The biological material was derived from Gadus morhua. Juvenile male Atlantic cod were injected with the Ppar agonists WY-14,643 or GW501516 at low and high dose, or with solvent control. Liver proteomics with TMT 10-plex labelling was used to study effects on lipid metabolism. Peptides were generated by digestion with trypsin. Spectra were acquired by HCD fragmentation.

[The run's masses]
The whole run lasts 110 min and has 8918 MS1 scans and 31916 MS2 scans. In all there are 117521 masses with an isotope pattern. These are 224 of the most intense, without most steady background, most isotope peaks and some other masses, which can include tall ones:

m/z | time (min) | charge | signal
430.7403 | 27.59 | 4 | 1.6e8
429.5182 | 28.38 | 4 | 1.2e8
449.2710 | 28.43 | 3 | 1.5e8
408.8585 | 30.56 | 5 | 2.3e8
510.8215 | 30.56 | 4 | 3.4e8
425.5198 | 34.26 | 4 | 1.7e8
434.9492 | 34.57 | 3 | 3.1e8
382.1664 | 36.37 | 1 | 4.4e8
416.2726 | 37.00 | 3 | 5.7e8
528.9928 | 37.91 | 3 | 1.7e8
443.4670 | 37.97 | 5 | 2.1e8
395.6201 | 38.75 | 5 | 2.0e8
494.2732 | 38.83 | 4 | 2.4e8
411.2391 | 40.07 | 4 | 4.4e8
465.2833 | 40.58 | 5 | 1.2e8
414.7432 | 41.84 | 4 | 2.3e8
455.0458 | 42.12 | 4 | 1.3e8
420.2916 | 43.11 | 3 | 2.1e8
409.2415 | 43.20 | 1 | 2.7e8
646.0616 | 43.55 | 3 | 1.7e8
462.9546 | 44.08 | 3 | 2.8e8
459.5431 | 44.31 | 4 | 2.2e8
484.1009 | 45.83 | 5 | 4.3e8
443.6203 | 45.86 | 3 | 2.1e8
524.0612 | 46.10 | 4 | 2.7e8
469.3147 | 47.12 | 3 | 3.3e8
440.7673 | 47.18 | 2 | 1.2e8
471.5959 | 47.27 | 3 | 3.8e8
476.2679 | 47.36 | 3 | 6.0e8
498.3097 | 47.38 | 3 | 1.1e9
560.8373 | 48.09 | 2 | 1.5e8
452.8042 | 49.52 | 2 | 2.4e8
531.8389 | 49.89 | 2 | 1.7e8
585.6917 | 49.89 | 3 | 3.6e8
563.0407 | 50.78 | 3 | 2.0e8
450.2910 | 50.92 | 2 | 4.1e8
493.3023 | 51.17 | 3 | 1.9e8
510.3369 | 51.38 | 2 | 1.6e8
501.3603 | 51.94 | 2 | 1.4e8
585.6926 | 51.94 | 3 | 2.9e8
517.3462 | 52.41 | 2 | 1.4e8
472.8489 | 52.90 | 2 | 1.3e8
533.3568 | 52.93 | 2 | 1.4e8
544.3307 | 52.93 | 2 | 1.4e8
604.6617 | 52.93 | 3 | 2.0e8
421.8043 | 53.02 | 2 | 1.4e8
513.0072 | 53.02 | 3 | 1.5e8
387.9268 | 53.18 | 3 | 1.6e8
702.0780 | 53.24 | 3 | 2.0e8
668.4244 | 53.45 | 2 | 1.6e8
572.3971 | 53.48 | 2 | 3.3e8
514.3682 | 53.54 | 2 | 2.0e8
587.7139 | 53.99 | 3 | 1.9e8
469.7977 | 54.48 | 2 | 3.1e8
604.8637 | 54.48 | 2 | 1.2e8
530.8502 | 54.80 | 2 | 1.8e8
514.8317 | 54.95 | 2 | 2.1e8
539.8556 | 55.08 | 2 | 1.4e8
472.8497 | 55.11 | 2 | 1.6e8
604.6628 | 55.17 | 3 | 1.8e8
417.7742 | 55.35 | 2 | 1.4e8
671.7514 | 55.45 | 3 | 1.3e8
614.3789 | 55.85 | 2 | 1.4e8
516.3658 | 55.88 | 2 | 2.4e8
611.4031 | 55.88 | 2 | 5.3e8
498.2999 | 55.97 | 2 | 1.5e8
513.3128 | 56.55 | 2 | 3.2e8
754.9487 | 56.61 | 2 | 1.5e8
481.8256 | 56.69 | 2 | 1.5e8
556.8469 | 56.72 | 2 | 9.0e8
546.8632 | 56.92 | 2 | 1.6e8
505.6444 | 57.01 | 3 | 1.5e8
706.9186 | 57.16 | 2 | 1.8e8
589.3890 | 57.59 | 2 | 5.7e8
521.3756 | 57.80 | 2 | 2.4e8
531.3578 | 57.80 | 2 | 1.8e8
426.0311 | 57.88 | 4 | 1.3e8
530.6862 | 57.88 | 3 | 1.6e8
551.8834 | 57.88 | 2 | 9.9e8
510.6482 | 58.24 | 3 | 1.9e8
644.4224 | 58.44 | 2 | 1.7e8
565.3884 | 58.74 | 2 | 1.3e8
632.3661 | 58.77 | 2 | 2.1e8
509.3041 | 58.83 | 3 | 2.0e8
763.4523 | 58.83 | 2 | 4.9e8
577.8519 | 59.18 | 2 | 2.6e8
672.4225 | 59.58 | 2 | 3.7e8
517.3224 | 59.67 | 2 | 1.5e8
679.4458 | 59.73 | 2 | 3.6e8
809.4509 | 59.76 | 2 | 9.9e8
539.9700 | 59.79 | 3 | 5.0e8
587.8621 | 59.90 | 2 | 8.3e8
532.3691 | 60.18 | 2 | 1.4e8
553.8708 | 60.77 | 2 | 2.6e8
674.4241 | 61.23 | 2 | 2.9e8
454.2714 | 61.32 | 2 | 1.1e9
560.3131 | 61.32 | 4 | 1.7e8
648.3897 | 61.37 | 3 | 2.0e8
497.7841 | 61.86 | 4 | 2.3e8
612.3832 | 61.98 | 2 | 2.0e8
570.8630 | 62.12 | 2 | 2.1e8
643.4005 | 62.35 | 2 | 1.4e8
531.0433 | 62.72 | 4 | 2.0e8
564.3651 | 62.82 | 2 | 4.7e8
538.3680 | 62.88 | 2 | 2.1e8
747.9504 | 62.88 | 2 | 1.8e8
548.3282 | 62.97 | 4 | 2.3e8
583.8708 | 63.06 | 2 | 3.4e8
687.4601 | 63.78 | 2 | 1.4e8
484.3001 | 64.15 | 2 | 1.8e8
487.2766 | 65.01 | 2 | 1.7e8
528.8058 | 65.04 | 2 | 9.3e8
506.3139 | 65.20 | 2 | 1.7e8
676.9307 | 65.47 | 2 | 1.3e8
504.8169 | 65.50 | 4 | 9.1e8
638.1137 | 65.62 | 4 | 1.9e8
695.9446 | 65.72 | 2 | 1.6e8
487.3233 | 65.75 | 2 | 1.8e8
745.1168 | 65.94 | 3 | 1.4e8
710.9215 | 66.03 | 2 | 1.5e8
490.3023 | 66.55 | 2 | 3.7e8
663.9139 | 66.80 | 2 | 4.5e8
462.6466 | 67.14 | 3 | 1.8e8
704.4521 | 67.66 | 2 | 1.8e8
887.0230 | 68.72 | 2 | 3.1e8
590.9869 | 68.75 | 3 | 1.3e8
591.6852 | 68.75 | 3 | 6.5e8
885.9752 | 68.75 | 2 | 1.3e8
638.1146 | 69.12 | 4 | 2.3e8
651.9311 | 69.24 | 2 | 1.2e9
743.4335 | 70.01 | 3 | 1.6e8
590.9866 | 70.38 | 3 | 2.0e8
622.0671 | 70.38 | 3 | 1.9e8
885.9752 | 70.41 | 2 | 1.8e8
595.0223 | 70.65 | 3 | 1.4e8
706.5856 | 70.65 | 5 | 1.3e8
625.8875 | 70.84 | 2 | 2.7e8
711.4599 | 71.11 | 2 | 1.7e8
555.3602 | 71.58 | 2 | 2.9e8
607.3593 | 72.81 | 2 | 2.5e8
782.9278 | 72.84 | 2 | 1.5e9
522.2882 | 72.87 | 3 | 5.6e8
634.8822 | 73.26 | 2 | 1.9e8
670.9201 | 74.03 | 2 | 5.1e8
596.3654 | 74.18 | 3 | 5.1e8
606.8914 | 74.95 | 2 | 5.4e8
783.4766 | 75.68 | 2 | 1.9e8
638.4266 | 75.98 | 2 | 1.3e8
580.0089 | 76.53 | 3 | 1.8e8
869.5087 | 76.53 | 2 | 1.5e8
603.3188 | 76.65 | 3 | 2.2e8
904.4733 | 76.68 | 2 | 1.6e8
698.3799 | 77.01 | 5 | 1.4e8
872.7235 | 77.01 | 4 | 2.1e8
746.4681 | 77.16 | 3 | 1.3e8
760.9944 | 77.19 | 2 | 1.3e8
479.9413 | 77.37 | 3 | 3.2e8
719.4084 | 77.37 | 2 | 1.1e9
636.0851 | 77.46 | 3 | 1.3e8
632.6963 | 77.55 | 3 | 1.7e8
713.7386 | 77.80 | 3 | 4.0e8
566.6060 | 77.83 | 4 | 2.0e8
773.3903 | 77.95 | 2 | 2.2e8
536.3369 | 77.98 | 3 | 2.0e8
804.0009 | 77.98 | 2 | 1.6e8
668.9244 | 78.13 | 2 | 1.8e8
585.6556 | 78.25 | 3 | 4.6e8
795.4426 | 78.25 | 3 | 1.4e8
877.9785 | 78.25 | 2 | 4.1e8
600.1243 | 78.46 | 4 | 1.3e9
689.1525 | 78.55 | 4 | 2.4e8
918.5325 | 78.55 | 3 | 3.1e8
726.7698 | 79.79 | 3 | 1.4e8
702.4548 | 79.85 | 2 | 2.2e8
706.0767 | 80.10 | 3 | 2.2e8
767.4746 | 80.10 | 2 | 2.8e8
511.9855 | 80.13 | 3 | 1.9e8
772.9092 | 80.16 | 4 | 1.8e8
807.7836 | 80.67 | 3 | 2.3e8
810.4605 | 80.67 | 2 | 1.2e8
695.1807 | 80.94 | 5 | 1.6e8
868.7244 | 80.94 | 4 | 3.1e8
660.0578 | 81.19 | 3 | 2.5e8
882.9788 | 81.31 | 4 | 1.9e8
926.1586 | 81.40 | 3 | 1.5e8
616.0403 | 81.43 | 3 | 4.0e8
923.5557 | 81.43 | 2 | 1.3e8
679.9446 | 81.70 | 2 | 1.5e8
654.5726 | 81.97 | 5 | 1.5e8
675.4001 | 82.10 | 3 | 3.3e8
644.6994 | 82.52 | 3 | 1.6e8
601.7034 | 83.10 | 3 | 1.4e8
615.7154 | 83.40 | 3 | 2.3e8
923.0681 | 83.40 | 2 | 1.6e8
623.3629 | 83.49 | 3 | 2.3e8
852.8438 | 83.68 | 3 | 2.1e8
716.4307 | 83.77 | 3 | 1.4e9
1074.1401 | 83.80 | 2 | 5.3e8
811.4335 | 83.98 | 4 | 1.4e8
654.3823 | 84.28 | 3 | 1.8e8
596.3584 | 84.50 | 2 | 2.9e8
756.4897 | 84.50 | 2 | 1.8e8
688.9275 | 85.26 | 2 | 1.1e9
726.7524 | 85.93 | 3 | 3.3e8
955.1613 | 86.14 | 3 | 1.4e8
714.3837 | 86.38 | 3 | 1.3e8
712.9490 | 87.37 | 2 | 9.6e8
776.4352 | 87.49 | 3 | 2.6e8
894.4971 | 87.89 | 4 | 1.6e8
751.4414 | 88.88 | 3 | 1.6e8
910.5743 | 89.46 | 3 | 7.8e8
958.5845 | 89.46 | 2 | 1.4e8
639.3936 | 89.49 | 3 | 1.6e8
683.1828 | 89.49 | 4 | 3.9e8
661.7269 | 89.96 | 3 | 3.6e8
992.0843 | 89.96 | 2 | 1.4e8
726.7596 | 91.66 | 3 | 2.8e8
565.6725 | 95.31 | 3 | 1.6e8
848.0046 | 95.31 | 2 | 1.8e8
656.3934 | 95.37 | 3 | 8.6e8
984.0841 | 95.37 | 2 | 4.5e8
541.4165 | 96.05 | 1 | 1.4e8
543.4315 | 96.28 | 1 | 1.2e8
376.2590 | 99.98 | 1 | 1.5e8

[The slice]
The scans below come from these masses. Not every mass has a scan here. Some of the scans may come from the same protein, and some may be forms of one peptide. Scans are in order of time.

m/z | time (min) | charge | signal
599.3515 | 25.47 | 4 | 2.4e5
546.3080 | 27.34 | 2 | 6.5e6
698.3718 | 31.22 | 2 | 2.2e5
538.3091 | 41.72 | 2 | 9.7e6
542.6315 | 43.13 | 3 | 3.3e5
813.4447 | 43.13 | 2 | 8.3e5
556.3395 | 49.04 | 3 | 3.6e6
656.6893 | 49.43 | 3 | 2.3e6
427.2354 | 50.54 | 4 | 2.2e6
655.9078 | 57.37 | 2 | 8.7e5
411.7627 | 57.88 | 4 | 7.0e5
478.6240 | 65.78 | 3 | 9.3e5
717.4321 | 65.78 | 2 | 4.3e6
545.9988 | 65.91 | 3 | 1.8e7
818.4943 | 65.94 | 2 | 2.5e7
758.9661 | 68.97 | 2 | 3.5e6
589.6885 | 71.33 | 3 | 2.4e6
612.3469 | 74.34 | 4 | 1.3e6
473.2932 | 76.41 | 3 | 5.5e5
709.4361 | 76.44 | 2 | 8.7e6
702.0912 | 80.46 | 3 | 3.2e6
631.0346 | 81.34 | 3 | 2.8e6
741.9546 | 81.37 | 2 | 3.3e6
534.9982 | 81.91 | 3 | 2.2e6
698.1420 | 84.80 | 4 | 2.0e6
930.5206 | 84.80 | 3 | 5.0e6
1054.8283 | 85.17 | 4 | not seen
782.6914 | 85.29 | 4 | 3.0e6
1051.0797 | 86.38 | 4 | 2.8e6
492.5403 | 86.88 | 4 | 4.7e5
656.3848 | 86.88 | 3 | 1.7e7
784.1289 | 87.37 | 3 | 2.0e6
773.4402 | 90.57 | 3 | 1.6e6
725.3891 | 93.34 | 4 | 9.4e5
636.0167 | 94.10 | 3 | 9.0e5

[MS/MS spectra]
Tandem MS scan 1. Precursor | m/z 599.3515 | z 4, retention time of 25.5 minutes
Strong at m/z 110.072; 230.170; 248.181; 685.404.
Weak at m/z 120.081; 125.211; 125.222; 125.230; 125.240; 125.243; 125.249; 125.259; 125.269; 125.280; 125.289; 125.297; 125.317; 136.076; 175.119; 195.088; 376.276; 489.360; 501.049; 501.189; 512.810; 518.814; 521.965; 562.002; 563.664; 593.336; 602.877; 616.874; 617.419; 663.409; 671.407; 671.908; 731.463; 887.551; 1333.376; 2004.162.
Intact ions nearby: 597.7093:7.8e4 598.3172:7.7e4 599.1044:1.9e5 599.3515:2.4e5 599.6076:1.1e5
Annotated peaks: 376.28 = y1 +K(tmt), 489.36 = y2 +I, 617.42 = y3 +Q, 731.46 = y4 +N, 887.55 = y6 +GV, 512.81 = y7++ +H, 518.81 = b6++, 616.87 = b8++ +PV, 685.40 = b9++ +H, 521.97 = b11+++ +HG, 110.07 = immonium H, 136.08 = immonium Y, 230.17 = tag ion
Best hit: (tmt)-GATYGK(tmt)PVHHGVNQIK(tmt) as its M+1 isotope
Reliability: good, 90%

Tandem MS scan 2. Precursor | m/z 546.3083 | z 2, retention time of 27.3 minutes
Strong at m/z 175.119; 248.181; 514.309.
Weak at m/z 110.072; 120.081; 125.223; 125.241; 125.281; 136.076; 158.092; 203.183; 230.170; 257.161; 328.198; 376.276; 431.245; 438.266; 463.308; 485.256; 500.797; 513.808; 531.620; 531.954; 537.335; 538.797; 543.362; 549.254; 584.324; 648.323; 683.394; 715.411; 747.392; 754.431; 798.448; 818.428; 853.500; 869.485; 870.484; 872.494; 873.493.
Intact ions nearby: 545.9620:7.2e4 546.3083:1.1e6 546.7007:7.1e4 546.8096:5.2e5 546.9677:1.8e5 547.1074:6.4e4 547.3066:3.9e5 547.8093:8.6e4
Annotated peaks: 175.12 = y1 +R, 543.36 = y5, 715.41 = y7 +GD, 549.25 = b3 +(tmt)-M(ox)GD, 648.32 = b4 +V, 747.39 = b5 +V, 818.43 = b6 +A, 158.09 = y1-NH3, 257.16 = y2-NH3, 328.20 = y3-NH3, 485.26 = b3-CH4SO, 584.32 = b4-CH4SO, 683.39 = b5-CH4SO, 754.43 = b6-CH4SO, 853.50 = b7-CH4SO, 514.31 = precursor-CH4SO++, 230.17 = tag ion
Best hit: (tmt)-M(ox)GDVVAVR
Reliability: firm, 99%

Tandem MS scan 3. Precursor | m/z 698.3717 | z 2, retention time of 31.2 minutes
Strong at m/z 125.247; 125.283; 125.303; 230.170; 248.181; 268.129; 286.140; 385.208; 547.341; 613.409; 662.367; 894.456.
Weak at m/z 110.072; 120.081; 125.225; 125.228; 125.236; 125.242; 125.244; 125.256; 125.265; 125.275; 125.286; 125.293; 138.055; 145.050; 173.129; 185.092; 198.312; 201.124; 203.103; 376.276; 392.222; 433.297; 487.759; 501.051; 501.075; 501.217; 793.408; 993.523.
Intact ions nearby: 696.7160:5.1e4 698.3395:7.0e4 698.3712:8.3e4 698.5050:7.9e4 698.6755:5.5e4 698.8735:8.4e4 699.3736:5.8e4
Annotated peaks: 376.28 = y1 +K(tmt), 433.30 = y2 +G, 547.34 = y3 +N, 662.37 = y4 +D, 793.41 = y5 +M, 894.46 = y6 +T, 993.52 = y7 +V, 203.10 = b2 +TT, 185.09 = b2-H2O, 286.14 = b3-H2O, 385.21 = b4-H2O, 230.17 = tag ion
Best hit: TTTVVTMDNGK(tmt)
Reliability: firm, 99%

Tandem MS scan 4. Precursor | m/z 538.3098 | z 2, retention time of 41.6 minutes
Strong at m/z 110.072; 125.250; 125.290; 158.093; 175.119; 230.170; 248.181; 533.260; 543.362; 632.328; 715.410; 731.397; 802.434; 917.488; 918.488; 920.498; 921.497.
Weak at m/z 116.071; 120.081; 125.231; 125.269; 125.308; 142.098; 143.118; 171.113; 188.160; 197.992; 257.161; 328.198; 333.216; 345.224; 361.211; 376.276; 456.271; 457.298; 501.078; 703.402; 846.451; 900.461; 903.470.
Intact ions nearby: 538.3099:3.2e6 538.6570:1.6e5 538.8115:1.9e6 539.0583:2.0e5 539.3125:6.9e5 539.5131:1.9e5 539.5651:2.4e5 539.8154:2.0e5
Compared with scan 2, this peptide measures about 16.00 Da lighter. Recurring here: scan 2's y1, y5 and y7. Moved by the same mass: that scan's b3 to 533.26, b4 to 632.33, b5 to 731.40, b6 to 802.43.
Annotated peaks: 175.12 = y1 +R, 345.22 = y3 +AV, 543.36 = y5 +VV, 715.41 = y7 +GD, 361.21 = b1 +(tmt)-M, 533.26 = b3 +GD, 632.33 = b4 +V, 731.40 = b5 +V, 802.43 = b6 +A, 158.09 = y1-NH3, 257.16 = y2-NH3, 328.20 = y3-NH3, 333.22 = a1, 703.40 = a5, 143.12 = internal VA-CO, 171.11 = internal VA, 230.17 = tag ion
Best hit: (tmt)-MGDVVAVR
Reliability: firm, 99%

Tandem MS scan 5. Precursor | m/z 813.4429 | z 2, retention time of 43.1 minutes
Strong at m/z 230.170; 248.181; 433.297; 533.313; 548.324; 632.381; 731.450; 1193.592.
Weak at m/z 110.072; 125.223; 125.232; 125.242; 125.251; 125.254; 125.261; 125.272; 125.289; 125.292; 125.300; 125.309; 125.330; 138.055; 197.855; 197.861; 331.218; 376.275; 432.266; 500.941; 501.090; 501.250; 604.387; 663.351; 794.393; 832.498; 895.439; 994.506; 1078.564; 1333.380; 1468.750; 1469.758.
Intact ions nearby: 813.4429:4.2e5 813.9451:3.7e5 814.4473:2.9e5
Annotated peaks: 376.28 = y1 +K(tmt), 433.30 = y2 +G, 548.32 = y3 +N(deam), 663.35 = y4 +D, 794.39 = y5 +M, 895.44 = y6 +T, 994.51 = y7 +V, 331.22 = b1 +(tmt)-T, 432.27 = b2 +T, 533.31 = b3 +T, 632.38 = b4 +V, 731.45 = b5 +V, 832.50 = b6 +T, 1078.56 = b8 +MD, 1193.59 = b9 +N(deam), 604.39 = a4, 230.17 = tag ion
Best hit: (tmt)-TTTVVTMDN(deam)GK(tmt)
Reliability: firm, 99%

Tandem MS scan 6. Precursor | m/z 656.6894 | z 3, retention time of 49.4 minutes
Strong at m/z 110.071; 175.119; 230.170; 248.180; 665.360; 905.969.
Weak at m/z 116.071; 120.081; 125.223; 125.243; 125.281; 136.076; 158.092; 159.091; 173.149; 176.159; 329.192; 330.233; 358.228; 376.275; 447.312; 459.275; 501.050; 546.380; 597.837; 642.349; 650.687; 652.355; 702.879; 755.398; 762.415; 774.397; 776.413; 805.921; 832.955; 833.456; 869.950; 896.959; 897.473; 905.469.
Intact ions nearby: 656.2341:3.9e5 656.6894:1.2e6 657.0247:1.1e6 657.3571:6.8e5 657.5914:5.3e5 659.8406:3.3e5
Annotated peaks: 175.12 = y1 +R, 665.36 = y5, 597.84 = y8++ +GK(tmt)D, 755.40 = y10++ +WE, 805.92 = y11++ +T, 358.23 = b1 +(tmt)-Q, 459.28 = b2 +T, 774.40 = b4 +WE, 652.36 = b7++ +GK(tmt)D, 702.88 = b8++ +T, 776.41 = b9++ +F, 832.96 = b10++ +I, 897.47 = b11++ +E, 158.09 = y1-NH3, 330.23 = a1, 650.69 = precursor-H2O+++, 120.08 = immonium F, 159.09 = immonium W, 230.17 = tag ion, 833.46 = b10++ M+1
Best hit: (tmt)-QTWEGK(tmt)DTFIER
Reliability: firm, 99%

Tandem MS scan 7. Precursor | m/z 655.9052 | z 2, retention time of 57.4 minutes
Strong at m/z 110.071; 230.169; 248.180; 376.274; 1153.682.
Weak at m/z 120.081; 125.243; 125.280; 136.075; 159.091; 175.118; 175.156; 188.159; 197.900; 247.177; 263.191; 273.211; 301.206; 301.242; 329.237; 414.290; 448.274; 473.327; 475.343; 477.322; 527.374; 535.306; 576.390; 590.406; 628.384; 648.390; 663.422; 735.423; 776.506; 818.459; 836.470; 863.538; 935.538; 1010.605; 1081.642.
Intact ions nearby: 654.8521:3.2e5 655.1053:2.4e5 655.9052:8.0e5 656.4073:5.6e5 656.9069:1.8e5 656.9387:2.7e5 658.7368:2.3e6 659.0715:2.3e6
Annotated peaks: 376.27 = y1 +K(tmt), 475.34 = y2 +V, 576.39 = y3 +T, 663.42 = y4 +S, 776.51 = y5 +L, 863.54 = y6 +S, 1010.61 = y7 +F, 301.21 = b1 +(tmt)-A, 448.27 = b2 +F, 535.31 = b3 +S, 648.39 = b4 +L, 735.42 = b5 +S, 836.47 = b6 +T, 935.54 = b7 +V, 818.46 = b6-H2O, 273.21 = a1, 120.08 = immonium F, 230.17 = tag ion
Best hit: (tmt)-AFSLSTVK(tmt)
Reliability: firm, 99%

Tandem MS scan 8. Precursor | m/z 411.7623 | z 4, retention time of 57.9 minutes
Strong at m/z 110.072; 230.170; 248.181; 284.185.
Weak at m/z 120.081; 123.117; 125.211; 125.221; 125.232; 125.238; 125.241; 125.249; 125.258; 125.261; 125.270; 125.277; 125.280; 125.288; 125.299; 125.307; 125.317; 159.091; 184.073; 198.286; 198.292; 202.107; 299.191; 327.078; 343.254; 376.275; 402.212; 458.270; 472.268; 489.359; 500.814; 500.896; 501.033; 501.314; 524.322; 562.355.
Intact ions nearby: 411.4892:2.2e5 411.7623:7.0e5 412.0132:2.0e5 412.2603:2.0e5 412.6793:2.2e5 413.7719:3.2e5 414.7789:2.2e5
Annotated peaks: none
Best hit: unidentified

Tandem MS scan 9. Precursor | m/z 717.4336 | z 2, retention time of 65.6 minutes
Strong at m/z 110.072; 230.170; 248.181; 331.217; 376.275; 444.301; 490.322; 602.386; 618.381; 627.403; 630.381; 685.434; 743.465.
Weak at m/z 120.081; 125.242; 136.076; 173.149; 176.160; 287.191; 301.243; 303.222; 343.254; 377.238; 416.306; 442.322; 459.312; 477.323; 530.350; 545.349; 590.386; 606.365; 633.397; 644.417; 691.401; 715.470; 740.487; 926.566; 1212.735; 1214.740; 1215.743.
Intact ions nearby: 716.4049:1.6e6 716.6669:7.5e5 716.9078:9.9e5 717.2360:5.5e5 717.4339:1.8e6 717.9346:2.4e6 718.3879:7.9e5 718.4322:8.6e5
Annotated peaks: 376.28 = y1 +K(tmt), 691.40 = y4 +PAM(ox), 331.22 = b1 +(tmt)-T, 444.30 = b2 +L, 630.38 = b3 +W, 743.47 = b4 +L, 459.31 = y2-CH4SO, 530.35 = y3-CH4SO, 627.40 = y4-CH4SO, 740.49 = y5-CH4SO, 926.57 = y6-CH4SO, 303.22 = a1, 416.31 = a2, 602.39 = a3, 715.47 = a4, 685.43 = precursor-CH4SO++, 230.17 = tag ion
Best hit: (tmt)-TLWLPAM(ox)K(tmt)
Reliability: firm, 99%

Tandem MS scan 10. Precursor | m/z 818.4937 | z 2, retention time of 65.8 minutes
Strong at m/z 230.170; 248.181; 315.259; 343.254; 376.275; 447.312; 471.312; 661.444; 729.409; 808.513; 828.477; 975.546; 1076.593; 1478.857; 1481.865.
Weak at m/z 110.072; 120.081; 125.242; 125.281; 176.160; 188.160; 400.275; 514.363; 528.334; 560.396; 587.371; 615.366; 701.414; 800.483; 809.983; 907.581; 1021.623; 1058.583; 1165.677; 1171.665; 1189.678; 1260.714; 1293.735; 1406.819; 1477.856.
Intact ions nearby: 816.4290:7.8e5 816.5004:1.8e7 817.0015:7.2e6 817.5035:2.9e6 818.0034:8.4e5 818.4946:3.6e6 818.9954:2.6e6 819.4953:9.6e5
Annotated peaks: 376.28 = y1 +K(tmt), 447.31 = y2 +A, 560.40 = y3 +I, 661.44 = y4 +T, 808.51 = y5 +F, 907.58 = y6 +V, 1021.62 = y7 +N, 1165.68 = y9 +GS, 1293.74 = y10 +Q, 343.25 = b1 +(tmt)-L, 471.31 = b2 +Q, 528.33 = b3 +G, 615.37 = b4 +S, 729.41 = b5 +N, 828.48 = b6 +V, 975.55 = b7 +F, 1076.59 = b8 +T, 1189.68 = b9 +I, 1260.71 = b10 +A, 1058.58 = b8-H2O, 1171.67 = b9-H2O, 315.26 = a1, 587.37 = a4, 701.41 = a5, 800.48 = a6, 809.98 = precursor-NH3++, 120.08 = immonium F, 230.17 = tag ion
Best hit: (tmt)-LQGSNVFTIAK(tmt)
Reliability: firm, 99%

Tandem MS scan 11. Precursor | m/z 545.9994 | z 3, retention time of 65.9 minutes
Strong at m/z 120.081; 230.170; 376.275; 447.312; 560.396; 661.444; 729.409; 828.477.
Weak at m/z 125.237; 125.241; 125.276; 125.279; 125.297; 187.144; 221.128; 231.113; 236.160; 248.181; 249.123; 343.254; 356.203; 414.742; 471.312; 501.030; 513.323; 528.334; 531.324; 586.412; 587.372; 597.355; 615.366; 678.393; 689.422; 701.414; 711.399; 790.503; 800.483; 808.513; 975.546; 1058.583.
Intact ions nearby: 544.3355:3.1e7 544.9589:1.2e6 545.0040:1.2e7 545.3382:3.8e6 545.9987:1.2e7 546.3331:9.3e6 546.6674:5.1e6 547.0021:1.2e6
Same neutral mass as scan 10, in a different charge state and at about the same time. Shared peaks include that scan's b5, b6, b7, y1, y2, y3, y4 and y5.
Annotated peaks: 376.28 = y1 +K(tmt), 447.31 = y2 +A, 560.40 = y3 +I, 661.44 = y4 +T, 808.51 = y5 +F, 343.25 = b1 +(tmt)-L, 471.31 = b2 +Q, 528.33 = b3 +G, 615.37 = b4 +S, 729.41 = b5 +N, 828.48 = b6 +V, 975.55 = b7 +F, 790.50 = y5-H2O, 597.36 = b4-H2O, 711.40 = b5-H2O, 1058.58 = b8-H2O, 587.37 = a4, 701.41 = a5, 800.48 = a6, 221.13 = internal FT-CO, 231.11 = internal FT-H2O, 249.12 = internal FT, 120.08 = immonium F, 230.17 = tag ion
Best hit: (tmt)-LQGSNVFTIAK(tmt)
Reliability: firm, 99%

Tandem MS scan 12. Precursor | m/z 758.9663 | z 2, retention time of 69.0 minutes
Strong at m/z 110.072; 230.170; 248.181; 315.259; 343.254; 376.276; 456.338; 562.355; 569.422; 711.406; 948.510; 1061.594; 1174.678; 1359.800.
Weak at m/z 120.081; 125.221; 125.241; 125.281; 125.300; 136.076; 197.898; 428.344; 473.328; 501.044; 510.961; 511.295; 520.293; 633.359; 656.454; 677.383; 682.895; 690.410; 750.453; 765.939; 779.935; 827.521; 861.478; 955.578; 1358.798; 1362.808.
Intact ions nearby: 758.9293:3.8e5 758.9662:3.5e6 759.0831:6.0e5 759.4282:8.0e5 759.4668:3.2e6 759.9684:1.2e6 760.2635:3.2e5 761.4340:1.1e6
Annotated peaks: 376.28 = y1 +K(tmt), 562.36 = y2 +W, 690.41 = y3 +Q, 861.48 = y5 +GN, 948.51 = y6 +S, 1061.59 = y7 +L, 1174.68 = y8 +L, 343.25 = b1 +(tmt)-L, 456.34 = b2 +L, 569.42 = b3 +L, 656.45 = b4 +S, 827.52 = b6 +GN, 955.58 = b7 +Q, 315.26 = a1, 428.34 = a2, 750.45 = precursor-NH3++, 230.17 = tag ion
Best hit: (tmt)-LLLSGNQWK(tmt)
Reliability: firm, 99%

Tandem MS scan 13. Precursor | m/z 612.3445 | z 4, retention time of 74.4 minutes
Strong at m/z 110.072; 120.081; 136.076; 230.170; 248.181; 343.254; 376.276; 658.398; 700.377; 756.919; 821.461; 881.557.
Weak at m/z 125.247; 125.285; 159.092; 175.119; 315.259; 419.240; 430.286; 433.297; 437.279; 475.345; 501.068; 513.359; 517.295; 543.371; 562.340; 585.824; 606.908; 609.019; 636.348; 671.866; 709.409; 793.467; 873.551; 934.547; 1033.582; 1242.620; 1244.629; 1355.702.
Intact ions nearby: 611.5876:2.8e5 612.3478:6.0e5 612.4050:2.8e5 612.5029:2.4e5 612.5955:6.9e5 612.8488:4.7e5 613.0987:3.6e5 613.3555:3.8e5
Annotated peaks: 175.12 = y1 +R, 419.24 = y3 +PF, 873.55 = y5 +PK(tmt), 437.28 = y5++, 1033.58 = y6 +C(cam), 517.30 = y6++, 585.82 = y7++ +H, 636.35 = y8++ +T, 671.87 = y9++ +A, 700.38 = y10++ +G, 756.92 = y11++ +L, 343.25 = b1 +(tmt)-L, 430.29 = b2 +S, 543.37 = b3 +L, 658.40 = b4 +D, 821.46 = b5 +Y, 934.55 = b6 +I, 315.26 = a1, 793.47 = a5, 110.07 = immonium H, 120.08 = immonium F, 136.08 = immonium Y, 230.17 = tag ion
Best hit: (tmt)-LSLDYILGATHC(cam)PK(tmt)PFR
Reliability: good, 90%

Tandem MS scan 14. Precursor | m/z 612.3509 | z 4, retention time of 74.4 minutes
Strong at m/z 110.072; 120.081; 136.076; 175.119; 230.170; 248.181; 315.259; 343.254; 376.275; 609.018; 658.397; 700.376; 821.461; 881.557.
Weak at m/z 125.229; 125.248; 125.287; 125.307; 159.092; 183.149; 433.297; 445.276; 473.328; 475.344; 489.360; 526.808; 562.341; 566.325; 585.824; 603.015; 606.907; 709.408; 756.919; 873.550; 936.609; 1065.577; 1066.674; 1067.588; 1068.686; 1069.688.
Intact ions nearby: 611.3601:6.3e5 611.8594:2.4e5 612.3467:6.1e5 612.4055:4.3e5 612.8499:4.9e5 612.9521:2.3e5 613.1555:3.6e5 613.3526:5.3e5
Same precursor as scan 13 and at about the same time. Shared peaks include scan 13's b1, b4, b5, y1, y5, y7++, y10++ and y11++.
Annotated peaks: 175.12 = y1 +R, 873.55 = y5, 585.82 = y7++ +HC(cam), 700.38 = y10++ +GAT, 756.92 = y11++ +L, 343.25 = b1 +(tmt)-L, 658.40 = b4 +SLD, 821.46 = b5 +Y, 315.26 = a1, 110.07 = immonium H, 120.08 = immonium F, 136.08 = immonium Y, 230.17 = tag ion
Best hit: (tmt)-LSLDYILGATHC(cam)PK(tmt)PFR
Reliability: good, 90%

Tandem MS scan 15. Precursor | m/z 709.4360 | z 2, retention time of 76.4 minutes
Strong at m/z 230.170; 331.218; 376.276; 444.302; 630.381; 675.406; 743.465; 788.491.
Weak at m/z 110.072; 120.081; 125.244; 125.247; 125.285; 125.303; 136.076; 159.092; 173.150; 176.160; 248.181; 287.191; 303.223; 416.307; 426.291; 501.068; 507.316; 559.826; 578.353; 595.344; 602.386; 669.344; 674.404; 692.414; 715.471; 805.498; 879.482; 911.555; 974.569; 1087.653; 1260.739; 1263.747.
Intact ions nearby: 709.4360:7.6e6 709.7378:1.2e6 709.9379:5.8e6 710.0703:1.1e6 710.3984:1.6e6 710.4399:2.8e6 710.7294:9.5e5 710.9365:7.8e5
Compared with scan 9, this peptide measures about 16.00 Da lighter. Shared peaks include that scan's b1, b2, b3, b4 and y1. Shifted by that mass: scan 9's y4 to 675.41.
Annotated peaks: 376.28 = y1 +K(tmt), 507.32 = y2 +M, 578.35 = y3 +A, 675.41 = y4 +P, 788.49 = y5 +L, 974.57 = y6 +W, 1087.65 = y7 +L, 331.22 = b1 +(tmt)-T, 444.30 = b2 +L, 630.38 = b3 +W, 743.47 = b4 +L, 911.56 = b6 +PA, 426.29 = b2-H2O, 303.22 = a1, 416.31 = a2, 602.39 = a3, 715.47 = a4, 159.09 = immonium W, 230.17 = tag ion
Best hit: (tmt)-TLWLPAMK(tmt)
Reliability: firm, 99%

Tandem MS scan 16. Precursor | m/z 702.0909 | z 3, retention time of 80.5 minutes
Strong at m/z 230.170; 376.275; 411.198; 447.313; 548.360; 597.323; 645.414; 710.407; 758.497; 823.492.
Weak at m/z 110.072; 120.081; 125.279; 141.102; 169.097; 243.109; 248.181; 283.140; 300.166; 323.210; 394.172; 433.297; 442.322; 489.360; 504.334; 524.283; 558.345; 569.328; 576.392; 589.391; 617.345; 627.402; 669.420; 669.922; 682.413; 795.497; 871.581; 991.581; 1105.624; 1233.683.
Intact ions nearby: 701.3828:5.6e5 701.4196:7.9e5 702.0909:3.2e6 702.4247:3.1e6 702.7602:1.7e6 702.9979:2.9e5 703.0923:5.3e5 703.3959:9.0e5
Annotated peaks: 376.28 = y1 +K(tmt), 447.31 = y2 +A, 548.36 = y3 +T, 645.41 = y4 +P, 323.21 = y4++, 758.50 = y5 +L, 871.58 = y6 +I, 597.32 = b3 +(tmt)-YGF, 710.41 = b4 +I, 823.49 = b5 +L, 991.58 = b7 +PA, 1105.62 = b8 +N, 1233.68 = b9 +Q, 627.40 = y4-H2O, 569.33 = a3, 682.41 = a4, 795.50 = a5, 141.10 = internal PA-CO, 169.10 = internal PA, 243.11 = internal NQ, 283.14 = internal PAN, 411.20 = internal PANQ, 524.28 = internal PANQI, 120.08 = immonium F, 230.17 = tag ion
Best hit: (tmt)-YGFILPANQILPTAK(tmt)
Reliability: firm, 99%

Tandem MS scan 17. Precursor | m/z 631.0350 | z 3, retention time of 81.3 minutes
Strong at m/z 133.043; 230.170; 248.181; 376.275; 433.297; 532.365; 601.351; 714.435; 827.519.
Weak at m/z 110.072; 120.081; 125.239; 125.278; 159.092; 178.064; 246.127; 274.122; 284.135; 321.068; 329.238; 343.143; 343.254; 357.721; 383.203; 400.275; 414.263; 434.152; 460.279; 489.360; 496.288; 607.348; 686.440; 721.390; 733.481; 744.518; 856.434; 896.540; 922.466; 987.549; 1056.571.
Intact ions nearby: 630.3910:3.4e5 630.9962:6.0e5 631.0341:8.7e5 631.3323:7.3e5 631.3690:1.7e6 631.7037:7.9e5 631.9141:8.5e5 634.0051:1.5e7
Annotated peaks: 376.28 = y1 +K(tmt), 433.30 = y2 +G, 532.37 = y3 +V, 744.52 = y5 +LV, 400.28 = b2 +(tmt)-AV, 601.35 = b4 +SN, 714.44 = b5 +I, 827.52 = b6 +I, 987.55 = b7 +C(cam), 686.44 = a5, 246.13 = internal IC(cam)-CO, 274.12 = internal IC(cam), 321.07 = internal C(cam)C(cam), 434.15 = internal IC(cam)C(cam), 133.04 = immonium C(cam), 230.17 = tag ion
Best hit: (tmt)-AVSNIIC(cam)C(cam)LVVGK(tmt)
Reliability: firm, 98%

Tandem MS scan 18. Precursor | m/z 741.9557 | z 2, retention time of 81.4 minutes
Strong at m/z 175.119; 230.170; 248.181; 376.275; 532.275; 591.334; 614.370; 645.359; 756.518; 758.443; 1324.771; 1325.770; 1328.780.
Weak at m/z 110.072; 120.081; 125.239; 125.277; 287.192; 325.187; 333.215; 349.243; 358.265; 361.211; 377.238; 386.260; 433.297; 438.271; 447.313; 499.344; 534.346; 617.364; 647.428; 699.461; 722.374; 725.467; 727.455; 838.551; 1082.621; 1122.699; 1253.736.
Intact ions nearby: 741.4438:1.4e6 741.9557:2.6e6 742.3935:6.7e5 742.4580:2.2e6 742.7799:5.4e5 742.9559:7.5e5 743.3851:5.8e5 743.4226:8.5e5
Annotated peaks: 175.12 = y1 +R, 725.47 = y6, 838.55 = y7 +L, 1122.70 = y10 +GNI, 361.21 = b1 +(tmt)-M, 532.28 = b3 +GN, 645.36 = b4 +I, 758.44 = b5 +L, 1082.62 = b8 +PLN, 333.22 = a1, 617.36 = a4, 325.19 = internal PLN, 438.27 = internal NILP, 230.17 = tag ion
Best hit: (tmt)-MGNILPLNLIR
Reliability: firm, 99%

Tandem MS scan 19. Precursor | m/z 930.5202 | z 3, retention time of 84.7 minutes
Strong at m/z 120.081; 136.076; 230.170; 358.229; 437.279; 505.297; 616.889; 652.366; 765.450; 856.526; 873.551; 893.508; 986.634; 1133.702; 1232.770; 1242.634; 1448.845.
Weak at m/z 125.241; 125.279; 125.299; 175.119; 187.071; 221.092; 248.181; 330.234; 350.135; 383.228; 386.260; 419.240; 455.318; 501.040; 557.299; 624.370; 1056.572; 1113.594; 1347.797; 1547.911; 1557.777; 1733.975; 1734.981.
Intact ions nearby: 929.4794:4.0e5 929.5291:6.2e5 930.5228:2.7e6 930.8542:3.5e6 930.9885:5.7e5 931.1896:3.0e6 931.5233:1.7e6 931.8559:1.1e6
Annotated peaks: 175.12 = y1 +R, 419.24 = y3 +PF, 873.55 = y5 +PK(tmt), 437.28 = y5++, 986.63 = y6 +I, 1133.70 = y7 +F, 1232.77 = y8 +V, 616.89 = y8++, 1347.80 = y9 +D, 1448.85 = y10 +T, 1547.91 = y11 +V, 1733.98 = y13 +GE, 358.23 = b1 +(tmt)-Q, 505.30 = b2 +F, 652.37 = b3 +F, 765.45 = b4 +I, 893.51 = b5 +Q, 1056.57 = b6 +Y, 1113.59 = b7 +G, 1242.63 = b8 +E, 1557.78 = b11 +VTD, 856.53 = y5-NH3, 330.23 = a1, 624.37 = a3, 187.07 = internal GE, 221.09 = internal YG, 350.14 = internal YGE, 455.32 = internal PK(tmt), 120.08 = immonium F, 136.08 = immonium Y, 230.17 = tag ion, 1734.98 = y13 M+1
Best hit: (tmt)-QFFIQYGEVTDVFIPK(tmt)PFR
Reliability: firm, 99%

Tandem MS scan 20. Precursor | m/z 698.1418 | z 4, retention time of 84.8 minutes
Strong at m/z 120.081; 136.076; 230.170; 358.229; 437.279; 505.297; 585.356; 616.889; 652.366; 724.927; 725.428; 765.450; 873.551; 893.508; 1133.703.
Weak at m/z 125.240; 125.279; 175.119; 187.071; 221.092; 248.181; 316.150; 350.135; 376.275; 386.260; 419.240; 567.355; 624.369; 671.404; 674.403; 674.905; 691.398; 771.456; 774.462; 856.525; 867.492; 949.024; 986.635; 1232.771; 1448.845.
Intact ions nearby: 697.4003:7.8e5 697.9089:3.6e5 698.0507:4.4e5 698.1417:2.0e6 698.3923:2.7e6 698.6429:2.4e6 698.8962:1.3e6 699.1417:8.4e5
The same neutral mass as scan 19, at another charge and at about the same time. Recurring here: that scan's y3, y5, y5++, y6, y7, y8, y8++ and y10.
Annotated peaks: 175.12 = y1 +R, 419.24 = y3 +PF, 873.55 = y5 +PK(tmt), 437.28 = y5++, 986.64 = y6 +I, 1133.70 = y7 +F, 567.36 = y7++, 1232.77 = y8 +V, 616.89 = y8++, 674.40 = y9++ +D, 1448.85 = y10 +T, 724.93 = y10++, 774.46 = y11++ +V, 867.49 = y13++ +GE, 949.02 = y14++ +Y, 358.23 = b1 +(tmt)-Q, 505.30 = b2 +F, 652.37 = b3 +F, 765.45 = b4 +I, 893.51 = b5 +Q, 856.53 = y5-NH3, 624.37 = a3, 187.07 = internal GE, 221.09 = internal YG, 316.15 = internal VTD, 350.14 = internal YGE, 120.08 = immonium F, 136.08 = immonium Y, 230.17 = tag ion, 674.91 = y9++ M+1, 725.43 = y10++ M+1
Best hit: (tmt)-QFFIQYGEVTDVFIPK(tmt)PFR
Reliability: firm, 99%

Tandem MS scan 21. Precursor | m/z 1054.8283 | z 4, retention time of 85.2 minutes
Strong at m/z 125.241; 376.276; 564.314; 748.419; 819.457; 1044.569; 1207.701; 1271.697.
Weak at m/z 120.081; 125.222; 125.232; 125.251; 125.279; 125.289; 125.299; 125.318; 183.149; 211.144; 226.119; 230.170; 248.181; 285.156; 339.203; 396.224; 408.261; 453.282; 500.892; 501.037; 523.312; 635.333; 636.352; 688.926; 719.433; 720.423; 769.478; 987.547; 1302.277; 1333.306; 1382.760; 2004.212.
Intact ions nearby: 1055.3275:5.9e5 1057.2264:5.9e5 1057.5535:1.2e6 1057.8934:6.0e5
Annotated peaks: 376.28 = y1 +K(tmt), 523.31 = y2 +M(ox), 719.43 = y4 +PV, 1271.70 = y10, 636.35 = y10++, 635.33 = b4, 748.42 = b5 +L, 819.46 = b6 +A, 987.55 = b8 +PA, 1044.57 = b9 +G, 1382.76 = b12 +PLQ, 769.48 = y6-CH4SO, 1207.70 = y10-CH4SO, 720.42 = a5, 183.15 = internal PL-CO, 211.14 = internal PL, 226.12 = internal PAG, 339.20 = internal PLQ, 396.22 = internal GPLQ, 564.31 = internal PAGPLQ, 120.08 = immonium F, 230.17 = tag ion
Best hit: (tmt)-NSFGLAPAGPLQVPTPLSPNQTIDVSLPLNNGGPVM(ox)K(tmt) as its M+1 isotope
Reliability: good, 85%

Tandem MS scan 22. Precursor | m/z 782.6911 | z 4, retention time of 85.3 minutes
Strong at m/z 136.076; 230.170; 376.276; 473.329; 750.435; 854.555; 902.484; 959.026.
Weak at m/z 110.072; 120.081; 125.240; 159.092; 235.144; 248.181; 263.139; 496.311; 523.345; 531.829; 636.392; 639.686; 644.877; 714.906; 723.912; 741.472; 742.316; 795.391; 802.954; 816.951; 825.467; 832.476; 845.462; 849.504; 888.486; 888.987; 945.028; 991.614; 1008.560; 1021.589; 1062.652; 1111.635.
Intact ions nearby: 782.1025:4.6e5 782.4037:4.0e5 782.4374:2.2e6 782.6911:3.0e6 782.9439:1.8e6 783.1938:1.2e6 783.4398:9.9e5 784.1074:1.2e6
Annotated peaks: 376.28 = y1 +K(tmt), 473.33 = y2 +P, 636.39 = y3 +Y, 750.44 = y4 +N, 849.50 = y5 +V, 1111.64 = y7 +YV, 741.47 = b5, 854.56 = b6 +L, 991.61 = b7 +H, 496.31 = b7++, 1062.65 = b8 +A, 531.83 = b8++, 644.88 = b10++ +PE, 723.91 = b12++ +TG, 816.95 = b13++ +W, 845.46 = b14++ +G, 902.48 = b15++ +N, 959.03 = b16++ +L, 1008.56 = b17++ +V, 832.48 = y5-NH3, 714.91 = b12-H2O++, 235.14 = internal VY-CO, 263.14 = internal VY, 110.07 = immonium H, 136.08 = immonium Y, 159.09 = immonium W, 230.17 = tag ion
Best hit: (tmt)-LVEGLLHAPETGWGNLVYVVNYPK(tmt) as its M+1 isotope
Reliability: firm, 99%

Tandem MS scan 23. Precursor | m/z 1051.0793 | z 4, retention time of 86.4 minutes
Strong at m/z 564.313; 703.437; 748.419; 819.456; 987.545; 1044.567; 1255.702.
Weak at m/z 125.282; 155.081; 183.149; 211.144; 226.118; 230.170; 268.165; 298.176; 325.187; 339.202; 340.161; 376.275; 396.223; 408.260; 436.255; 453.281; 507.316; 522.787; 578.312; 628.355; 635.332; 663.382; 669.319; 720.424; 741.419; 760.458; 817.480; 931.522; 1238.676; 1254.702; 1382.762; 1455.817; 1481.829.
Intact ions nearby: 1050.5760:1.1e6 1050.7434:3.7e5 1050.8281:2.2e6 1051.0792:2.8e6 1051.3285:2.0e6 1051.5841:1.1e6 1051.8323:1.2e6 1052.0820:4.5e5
Annotated peaks: 376.28 = y1 +K(tmt), 507.32 = y2 +M, 703.44 = y4 +PV, 760.46 = y5 +G, 817.48 = y6 +G, 931.52 = y7 +N, 1255.70 = y10 +PLN, 628.36 = y10++, 1455.82 = y12 +SL, 578.31 = b3 +(tmt)-NSF, 635.33 = b4 +G, 748.42 = b5 +L, 819.46 = b6 +A, 987.55 = b8 +PA, 1044.57 = b9 +G, 1254.70 = b11 +PL, 1382.76 = b12 +Q, 1481.83 = b13 +V, 1238.68 = y10-NH3, 720.42 = a5, 155.08 = internal GP, 183.15 = internal PL-CO, 211.14 = internal PL, 226.12 = internal PAG, 268.17 = internal GPL, 298.18 = internal VPT, 325.19 = internal QVP, 339.20 = internal PLQ, 340.16 = internal PNQ, 396.22 = internal GPLQ, 436.26 = internal PAGPL, 564.31 = internal PAGPLQ, 669.32 = internal PNQTID, 230.17 = tag ion
Best hit: (tmt)-NSFGLAPAGPLQVPTPLSPNQTIDVSLPLNNGGPVMK(tmt) as its M+2 isotope
Reliability: fair, 80%
Not ruled out: (tmt)-NSFGLAPAGPLQVPTPLSPN(deam)QTIDVSLPLNNGGPVMK(tmt) as its M+1 isotope (speculative, 5%)

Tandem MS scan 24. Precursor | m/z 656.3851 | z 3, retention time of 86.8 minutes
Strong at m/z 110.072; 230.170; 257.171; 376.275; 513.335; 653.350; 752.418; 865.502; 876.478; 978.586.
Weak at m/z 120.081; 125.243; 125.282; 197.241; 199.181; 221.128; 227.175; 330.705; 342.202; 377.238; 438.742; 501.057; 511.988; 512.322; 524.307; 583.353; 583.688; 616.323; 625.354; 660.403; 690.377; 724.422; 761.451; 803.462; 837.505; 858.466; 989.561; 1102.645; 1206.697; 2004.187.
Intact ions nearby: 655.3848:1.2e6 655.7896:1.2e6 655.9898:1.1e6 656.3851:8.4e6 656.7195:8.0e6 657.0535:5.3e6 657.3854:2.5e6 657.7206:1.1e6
Annotated peaks: 376.28 = y1 +K(tmt), 513.34 = y2 +H, 257.17 = y2++, 660.40 = y3 +F, 330.71 = y3++, 761.45 = y4 +T, 876.48 = y5 +D, 438.74 = y5++, 989.56 = y6 +I, 1102.65 = y7 +L, 377.24 = b1 +(tmt)-F, 524.31 = b2 +F, 653.35 = b3 +E, 752.42 = b4 +V, 865.50 = b5 +I, 978.59 = b6 +L, 1206.70 = b8 +ID, 858.47 = y5-H2O, 625.35 = a3, 724.42 = a4, 837.51 = a5, 199.18 = internal IL-CO, 227.18 = internal IL, 342.20 = internal EVI, 110.07 = immonium H, 120.08 = immonium F, 230.17 = tag ion
Best hit: (tmt)-FFEVILIDTFHK(tmt)
Reliability: firm, 99%

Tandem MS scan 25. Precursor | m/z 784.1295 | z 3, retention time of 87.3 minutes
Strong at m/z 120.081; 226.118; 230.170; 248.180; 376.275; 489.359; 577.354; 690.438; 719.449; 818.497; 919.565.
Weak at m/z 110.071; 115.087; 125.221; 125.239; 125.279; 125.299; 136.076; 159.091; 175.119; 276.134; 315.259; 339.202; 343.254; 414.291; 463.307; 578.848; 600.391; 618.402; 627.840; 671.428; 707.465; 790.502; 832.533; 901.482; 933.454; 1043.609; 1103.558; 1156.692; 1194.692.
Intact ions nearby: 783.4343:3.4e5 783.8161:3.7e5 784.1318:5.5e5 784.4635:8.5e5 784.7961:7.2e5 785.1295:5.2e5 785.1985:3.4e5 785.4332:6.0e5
Annotated peaks: 376.28 = y1 +K(tmt), 489.36 = y2 +L, 618.40 = y3 +E, 719.45 = y4 +T, 832.53 = y5 +L, 919.57 = y6 +S, 1194.69 = y8 +FQ, 343.25 = b1 +(tmt)-L, 414.29 = b2 +A, 577.35 = b3 +Y, 690.44 = b4 +I, 818.50 = b5 +Q, 1043.61 = b7 +PQ, 1156.69 = b8 +L, 600.39 = y3-H2O, 315.26 = a1, 790.50 = a5, 226.12 = internal QP, 276.13 = internal FQ, 339.20 = internal IQP, 120.08 = immonium F, 136.08 = immonium Y, 230.17 = tag ion
Best hit: (tmt)-LAYIQPQLFQSLTELK(tmt)
Reliability: firm, 99%

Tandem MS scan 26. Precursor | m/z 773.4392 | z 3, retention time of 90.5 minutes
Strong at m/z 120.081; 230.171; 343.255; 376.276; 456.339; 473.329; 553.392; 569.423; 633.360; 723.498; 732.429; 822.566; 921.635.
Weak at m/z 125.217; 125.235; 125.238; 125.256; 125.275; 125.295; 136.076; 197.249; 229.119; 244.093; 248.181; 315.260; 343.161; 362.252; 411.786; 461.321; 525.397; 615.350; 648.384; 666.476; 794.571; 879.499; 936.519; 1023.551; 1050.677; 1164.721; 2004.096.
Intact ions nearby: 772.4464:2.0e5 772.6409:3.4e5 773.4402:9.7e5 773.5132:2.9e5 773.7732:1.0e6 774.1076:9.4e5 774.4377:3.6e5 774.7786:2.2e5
Annotated peaks: 376.28 = y1 +K(tmt), 473.33 = y2 +P, 633.36 = y3 +C(cam), 732.43 = y4 +V, 879.50 = y5 +F, 936.52 = y6 +G, 1023.55 = y7 +S, 343.26 = b1 +(tmt)-L, 553.39 = b3 +PI, 666.48 = b4 +I, 723.50 = b5 +G, 822.57 = b6 +V, 921.64 = b7 +V, 1050.68 = b8 +E, 1164.72 = b9 +N, 615.35 = y3-H2O, 315.26 = a1, 525.40 = a3, 794.57 = a6, 229.12 = internal VE, 244.09 = internal EN, 343.16 = internal VEN, 120.08 = immonium F, 230.17 = tag ion
Best hit: (tmt)-LPIIGVVENMSGFVC(cam)PK(tmt)
Reliability: firm, 98%

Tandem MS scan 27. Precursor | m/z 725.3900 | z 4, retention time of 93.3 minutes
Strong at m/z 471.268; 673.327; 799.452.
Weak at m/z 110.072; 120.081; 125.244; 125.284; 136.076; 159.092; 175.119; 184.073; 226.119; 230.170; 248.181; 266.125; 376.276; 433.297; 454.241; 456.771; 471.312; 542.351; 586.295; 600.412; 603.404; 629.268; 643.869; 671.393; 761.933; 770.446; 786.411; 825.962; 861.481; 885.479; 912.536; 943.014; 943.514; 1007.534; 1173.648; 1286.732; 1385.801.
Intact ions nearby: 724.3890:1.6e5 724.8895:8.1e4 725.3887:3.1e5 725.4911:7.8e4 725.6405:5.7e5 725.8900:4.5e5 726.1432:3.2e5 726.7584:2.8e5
Annotated peaks: 175.12 = y1 +R, 471.27 = y4 +PQA, 586.30 = y5 +D, 673.33 = y6 +S, 786.41 = y7 +L, 885.48 = y8 +V, 471.31 = b2 +(tmt)-LQ, 542.35 = b3 +A, 671.39 = b4 +E, 799.45 = b5 +Q, 912.54 = b6 +L, 1173.65 = b8 +FN, 1286.73 = b9 +L, 1385.80 = b10 +V, 761.93 = b11++ +H, 825.96 = b12++ +Q, 861.48 = b13++ +A, 943.01 = b14++ +Y, 1007.53 = b15++ +E, 454.24 = y4-NH3, 226.12 = internal PQ, 266.13 = internal HQ, 110.07 = immonium H, 120.08 = immonium F, 136.08 = immonium Y, 230.17 = tag ion, 943.51 = b14++ M+1
Best hit: (tmt)-LQAEQLFNLVHQAYEVLSDPQAR
Reliability: firm, 99%

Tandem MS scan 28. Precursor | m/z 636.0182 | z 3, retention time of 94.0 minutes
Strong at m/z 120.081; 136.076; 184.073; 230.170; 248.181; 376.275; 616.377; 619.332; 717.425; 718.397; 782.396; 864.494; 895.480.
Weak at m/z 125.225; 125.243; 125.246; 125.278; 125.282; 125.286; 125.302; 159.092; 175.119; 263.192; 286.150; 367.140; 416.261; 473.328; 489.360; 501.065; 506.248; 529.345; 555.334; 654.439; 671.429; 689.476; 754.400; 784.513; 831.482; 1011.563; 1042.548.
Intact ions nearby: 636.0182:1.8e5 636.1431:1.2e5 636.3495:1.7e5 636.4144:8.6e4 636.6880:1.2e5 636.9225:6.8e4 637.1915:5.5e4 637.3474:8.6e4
Annotated peaks: 175.12 = y1 +R, 416.26 = y3 +LQ, 529.35 = y4 +L, 616.38 = y5 +S, 717.43 = y6 +T, 864.49 = y7 +F, 1011.56 = y8 +F, 506.25 = b2 +(tmt)-M(ox)E, 619.33 = b3 +L, 782.40 = b4 +Y, 895.48 = b5 +L, 1042.55 = b6 +F, 286.15 = y2-NH3, 555.33 = b3-CH4SO, 718.40 = b4-CH4SO, 831.48 = b5-CH4SO, 754.40 = a4, 120.08 = immonium F, 136.08 = immonium Y, 230.17 = tag ion
Best hit: (tmt)-M(ox)ELYLFFTSLLQR
Reliability: firm, 99%

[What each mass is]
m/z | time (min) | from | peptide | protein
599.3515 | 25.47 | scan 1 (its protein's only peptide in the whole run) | (tmt)-GATYGK(tmt)PVHHGVNQIK(tmt) as its M+1 isotope | rpl15 (rests on one peptide)
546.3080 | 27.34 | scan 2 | (tmt)-M(ox)GDVVAVR | Cellular retinoic acid-binding protein 1 (A0A8C4ZEE4)
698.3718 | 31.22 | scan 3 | TTTVVTMDNGK(tmt) | Cellular retinoic acid-binding protein 1 (A0A8C4ZEE4)
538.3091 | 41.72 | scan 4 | (tmt)-MGDVVAVR | Cellular retinoic acid-binding protein 1 (A0A8C4ZEE4)
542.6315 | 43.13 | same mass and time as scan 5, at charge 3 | (tmt)-TTTVVTMDN(deam)GK(tmt) | Cellular retinoic acid-binding protein 1 (A0A8C4ZEE4)
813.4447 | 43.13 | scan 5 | (tmt)-TTTVVTMDN(deam)GK(tmt) | Cellular retinoic acid-binding protein 1 (A0A8C4ZEE4)
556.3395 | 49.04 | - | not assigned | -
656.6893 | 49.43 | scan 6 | (tmt)-QTWEGK(tmt)DTFIER | Cellular retinoic acid-binding protein 1 (A0A8C4ZEE4)
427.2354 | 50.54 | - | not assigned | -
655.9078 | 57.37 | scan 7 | (tmt)-AFSLSTVK(tmt) | cpa5
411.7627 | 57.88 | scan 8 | not assigned | -
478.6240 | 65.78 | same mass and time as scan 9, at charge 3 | (tmt)-TLWLPAM(ox)K(tmt) | AP complex subunit beta (A0A8C5FAH8)
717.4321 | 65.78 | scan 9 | (tmt)-TLWLPAM(ox)K(tmt) | AP complex subunit beta (A0A8C5FAH8)
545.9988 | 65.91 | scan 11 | (tmt)-LQGSNVFTIAK(tmt) | AP complex subunit beta (A0A8C5FAH8)
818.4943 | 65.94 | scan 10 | (tmt)-LQGSNVFTIAK(tmt) | AP complex subunit beta (A0A8C5FAH8)
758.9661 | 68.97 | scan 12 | (tmt)-LLLSGNQWK(tmt) | igfals
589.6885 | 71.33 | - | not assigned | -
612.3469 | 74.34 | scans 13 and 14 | (tmt)-LSLDYILGATHC(cam)PK(tmt)PFR | Uncharacterized protein (A0A8C5AD05)
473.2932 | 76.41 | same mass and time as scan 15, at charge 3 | (tmt)-TLWLPAMK(tmt) | AP complex subunit beta (A0A8C5FAH8)
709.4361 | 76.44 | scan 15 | (tmt)-TLWLPAMK(tmt) | AP complex subunit beta (A0A8C5FAH8)
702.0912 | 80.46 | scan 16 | (tmt)-YGFILPANQILPTAK(tmt) | cpa5
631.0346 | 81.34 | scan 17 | (tmt)-AVSNIIC(cam)C(cam)LVVGK(tmt) | Uncharacterized protein (A0A8C5AD05)
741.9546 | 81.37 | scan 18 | (tmt)-MGNILPLNLIR | Uncharacterized protein (A0A8C5AD05)
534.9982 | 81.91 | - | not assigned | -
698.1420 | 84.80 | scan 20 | (tmt)-QFFIQYGEVTDVFIPK(tmt)PFR | tardbpb
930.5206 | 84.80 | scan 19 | (tmt)-QFFIQYGEVTDVFIPK(tmt)PFR | tardbpb
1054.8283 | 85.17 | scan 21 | (tmt)-NSFGLAPAGPLQVPTPLSPNQTIDVSLPLNNGGPVM(ox)K(tmt) as its M+1 isotope | AP complex subunit beta (A0A8C5FAH8)
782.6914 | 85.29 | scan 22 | (tmt)-LVEGLLHAPETGWGNLVYVVNYPK(tmt) as its M+1 isotope | tardbpb
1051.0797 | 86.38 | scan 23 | (tmt)-NSFGLAPAGPLQVPTPLSPNQTIDVSLPLNNGGPVMK(tmt) as its M+2 isotope (uncertain) | AP complex subunit beta (A0A8C5FAH8)
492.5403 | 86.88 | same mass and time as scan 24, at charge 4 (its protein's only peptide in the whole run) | (tmt)-FFEVILIDTFHK(tmt) | rpl15 (rests on one peptide)
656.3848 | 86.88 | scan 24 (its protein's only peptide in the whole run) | (tmt)-FFEVILIDTFHK(tmt) | rpl15 (rests on one peptide)
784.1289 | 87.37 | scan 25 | (tmt)-LAYIQPQLFQSLTELK(tmt) | igfals
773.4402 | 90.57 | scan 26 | (tmt)-LPIIGVVENMSGFVC(cam)PK(tmt) | NUBP1
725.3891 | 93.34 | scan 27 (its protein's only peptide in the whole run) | (tmt)-LQAEQLFNLVHQAYEVLSDPQAR | DNAJC11 (rests on one peptide)
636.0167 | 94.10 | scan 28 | (tmt)-M(ox)ELYLFFTSLLQR | Uncharacterized protein (A0A8C5AD05)

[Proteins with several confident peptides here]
- Scans 1 and 24: 2 peptides of Ribosomal protein L15 (rpl15, A0A8C4Z530). These scans cover residues 78-93 and 129-140 of its 204 residues.
- Scans 2, 3, 4, 5 and 6: 3 peptides of Cellular retinoic acid-binding protein 1 (LOC115535639, A0A8C4ZEE4). These scans cover residues 81-91, 96-107 and 120-127 of its 132 residues.
- Scans 7 and 16: 2 peptides of Carboxypeptidase A1 (cpa5, A0A8C5C168). These scans cover residues 93-100 and 413-427 of its 445 residues.
- Scans 9, 10, 11, 15, 21 and 23: 3 peptides of AP complex subunit beta (A0A8C5FAH8). These scans cover residues 750-757, 798-834 and 906-916 of its 974 residues.
- Scans 12 and 25: 2 peptides of Insulin-like growth factor binding protein, acid labile subunit (igfals, A0A8C4ZS41). These scans cover residues 200-215 and 503-511 of its 577 residues.
- Scans 13, 14, 17, 18 and 28: 4 peptides of Uncharacterized protein (A0A8C5AD05). These scans cover residues 256-268, 440-450, 525-537 and 548-564 of its 570 residues.
- Scans 19, 20 and 22: 2 peptides of TAR DNA-binding protein 43 (tardbpb, A0A8C4ZNW3). These scans cover residues 57-80 and 210-228 of its 404 residues.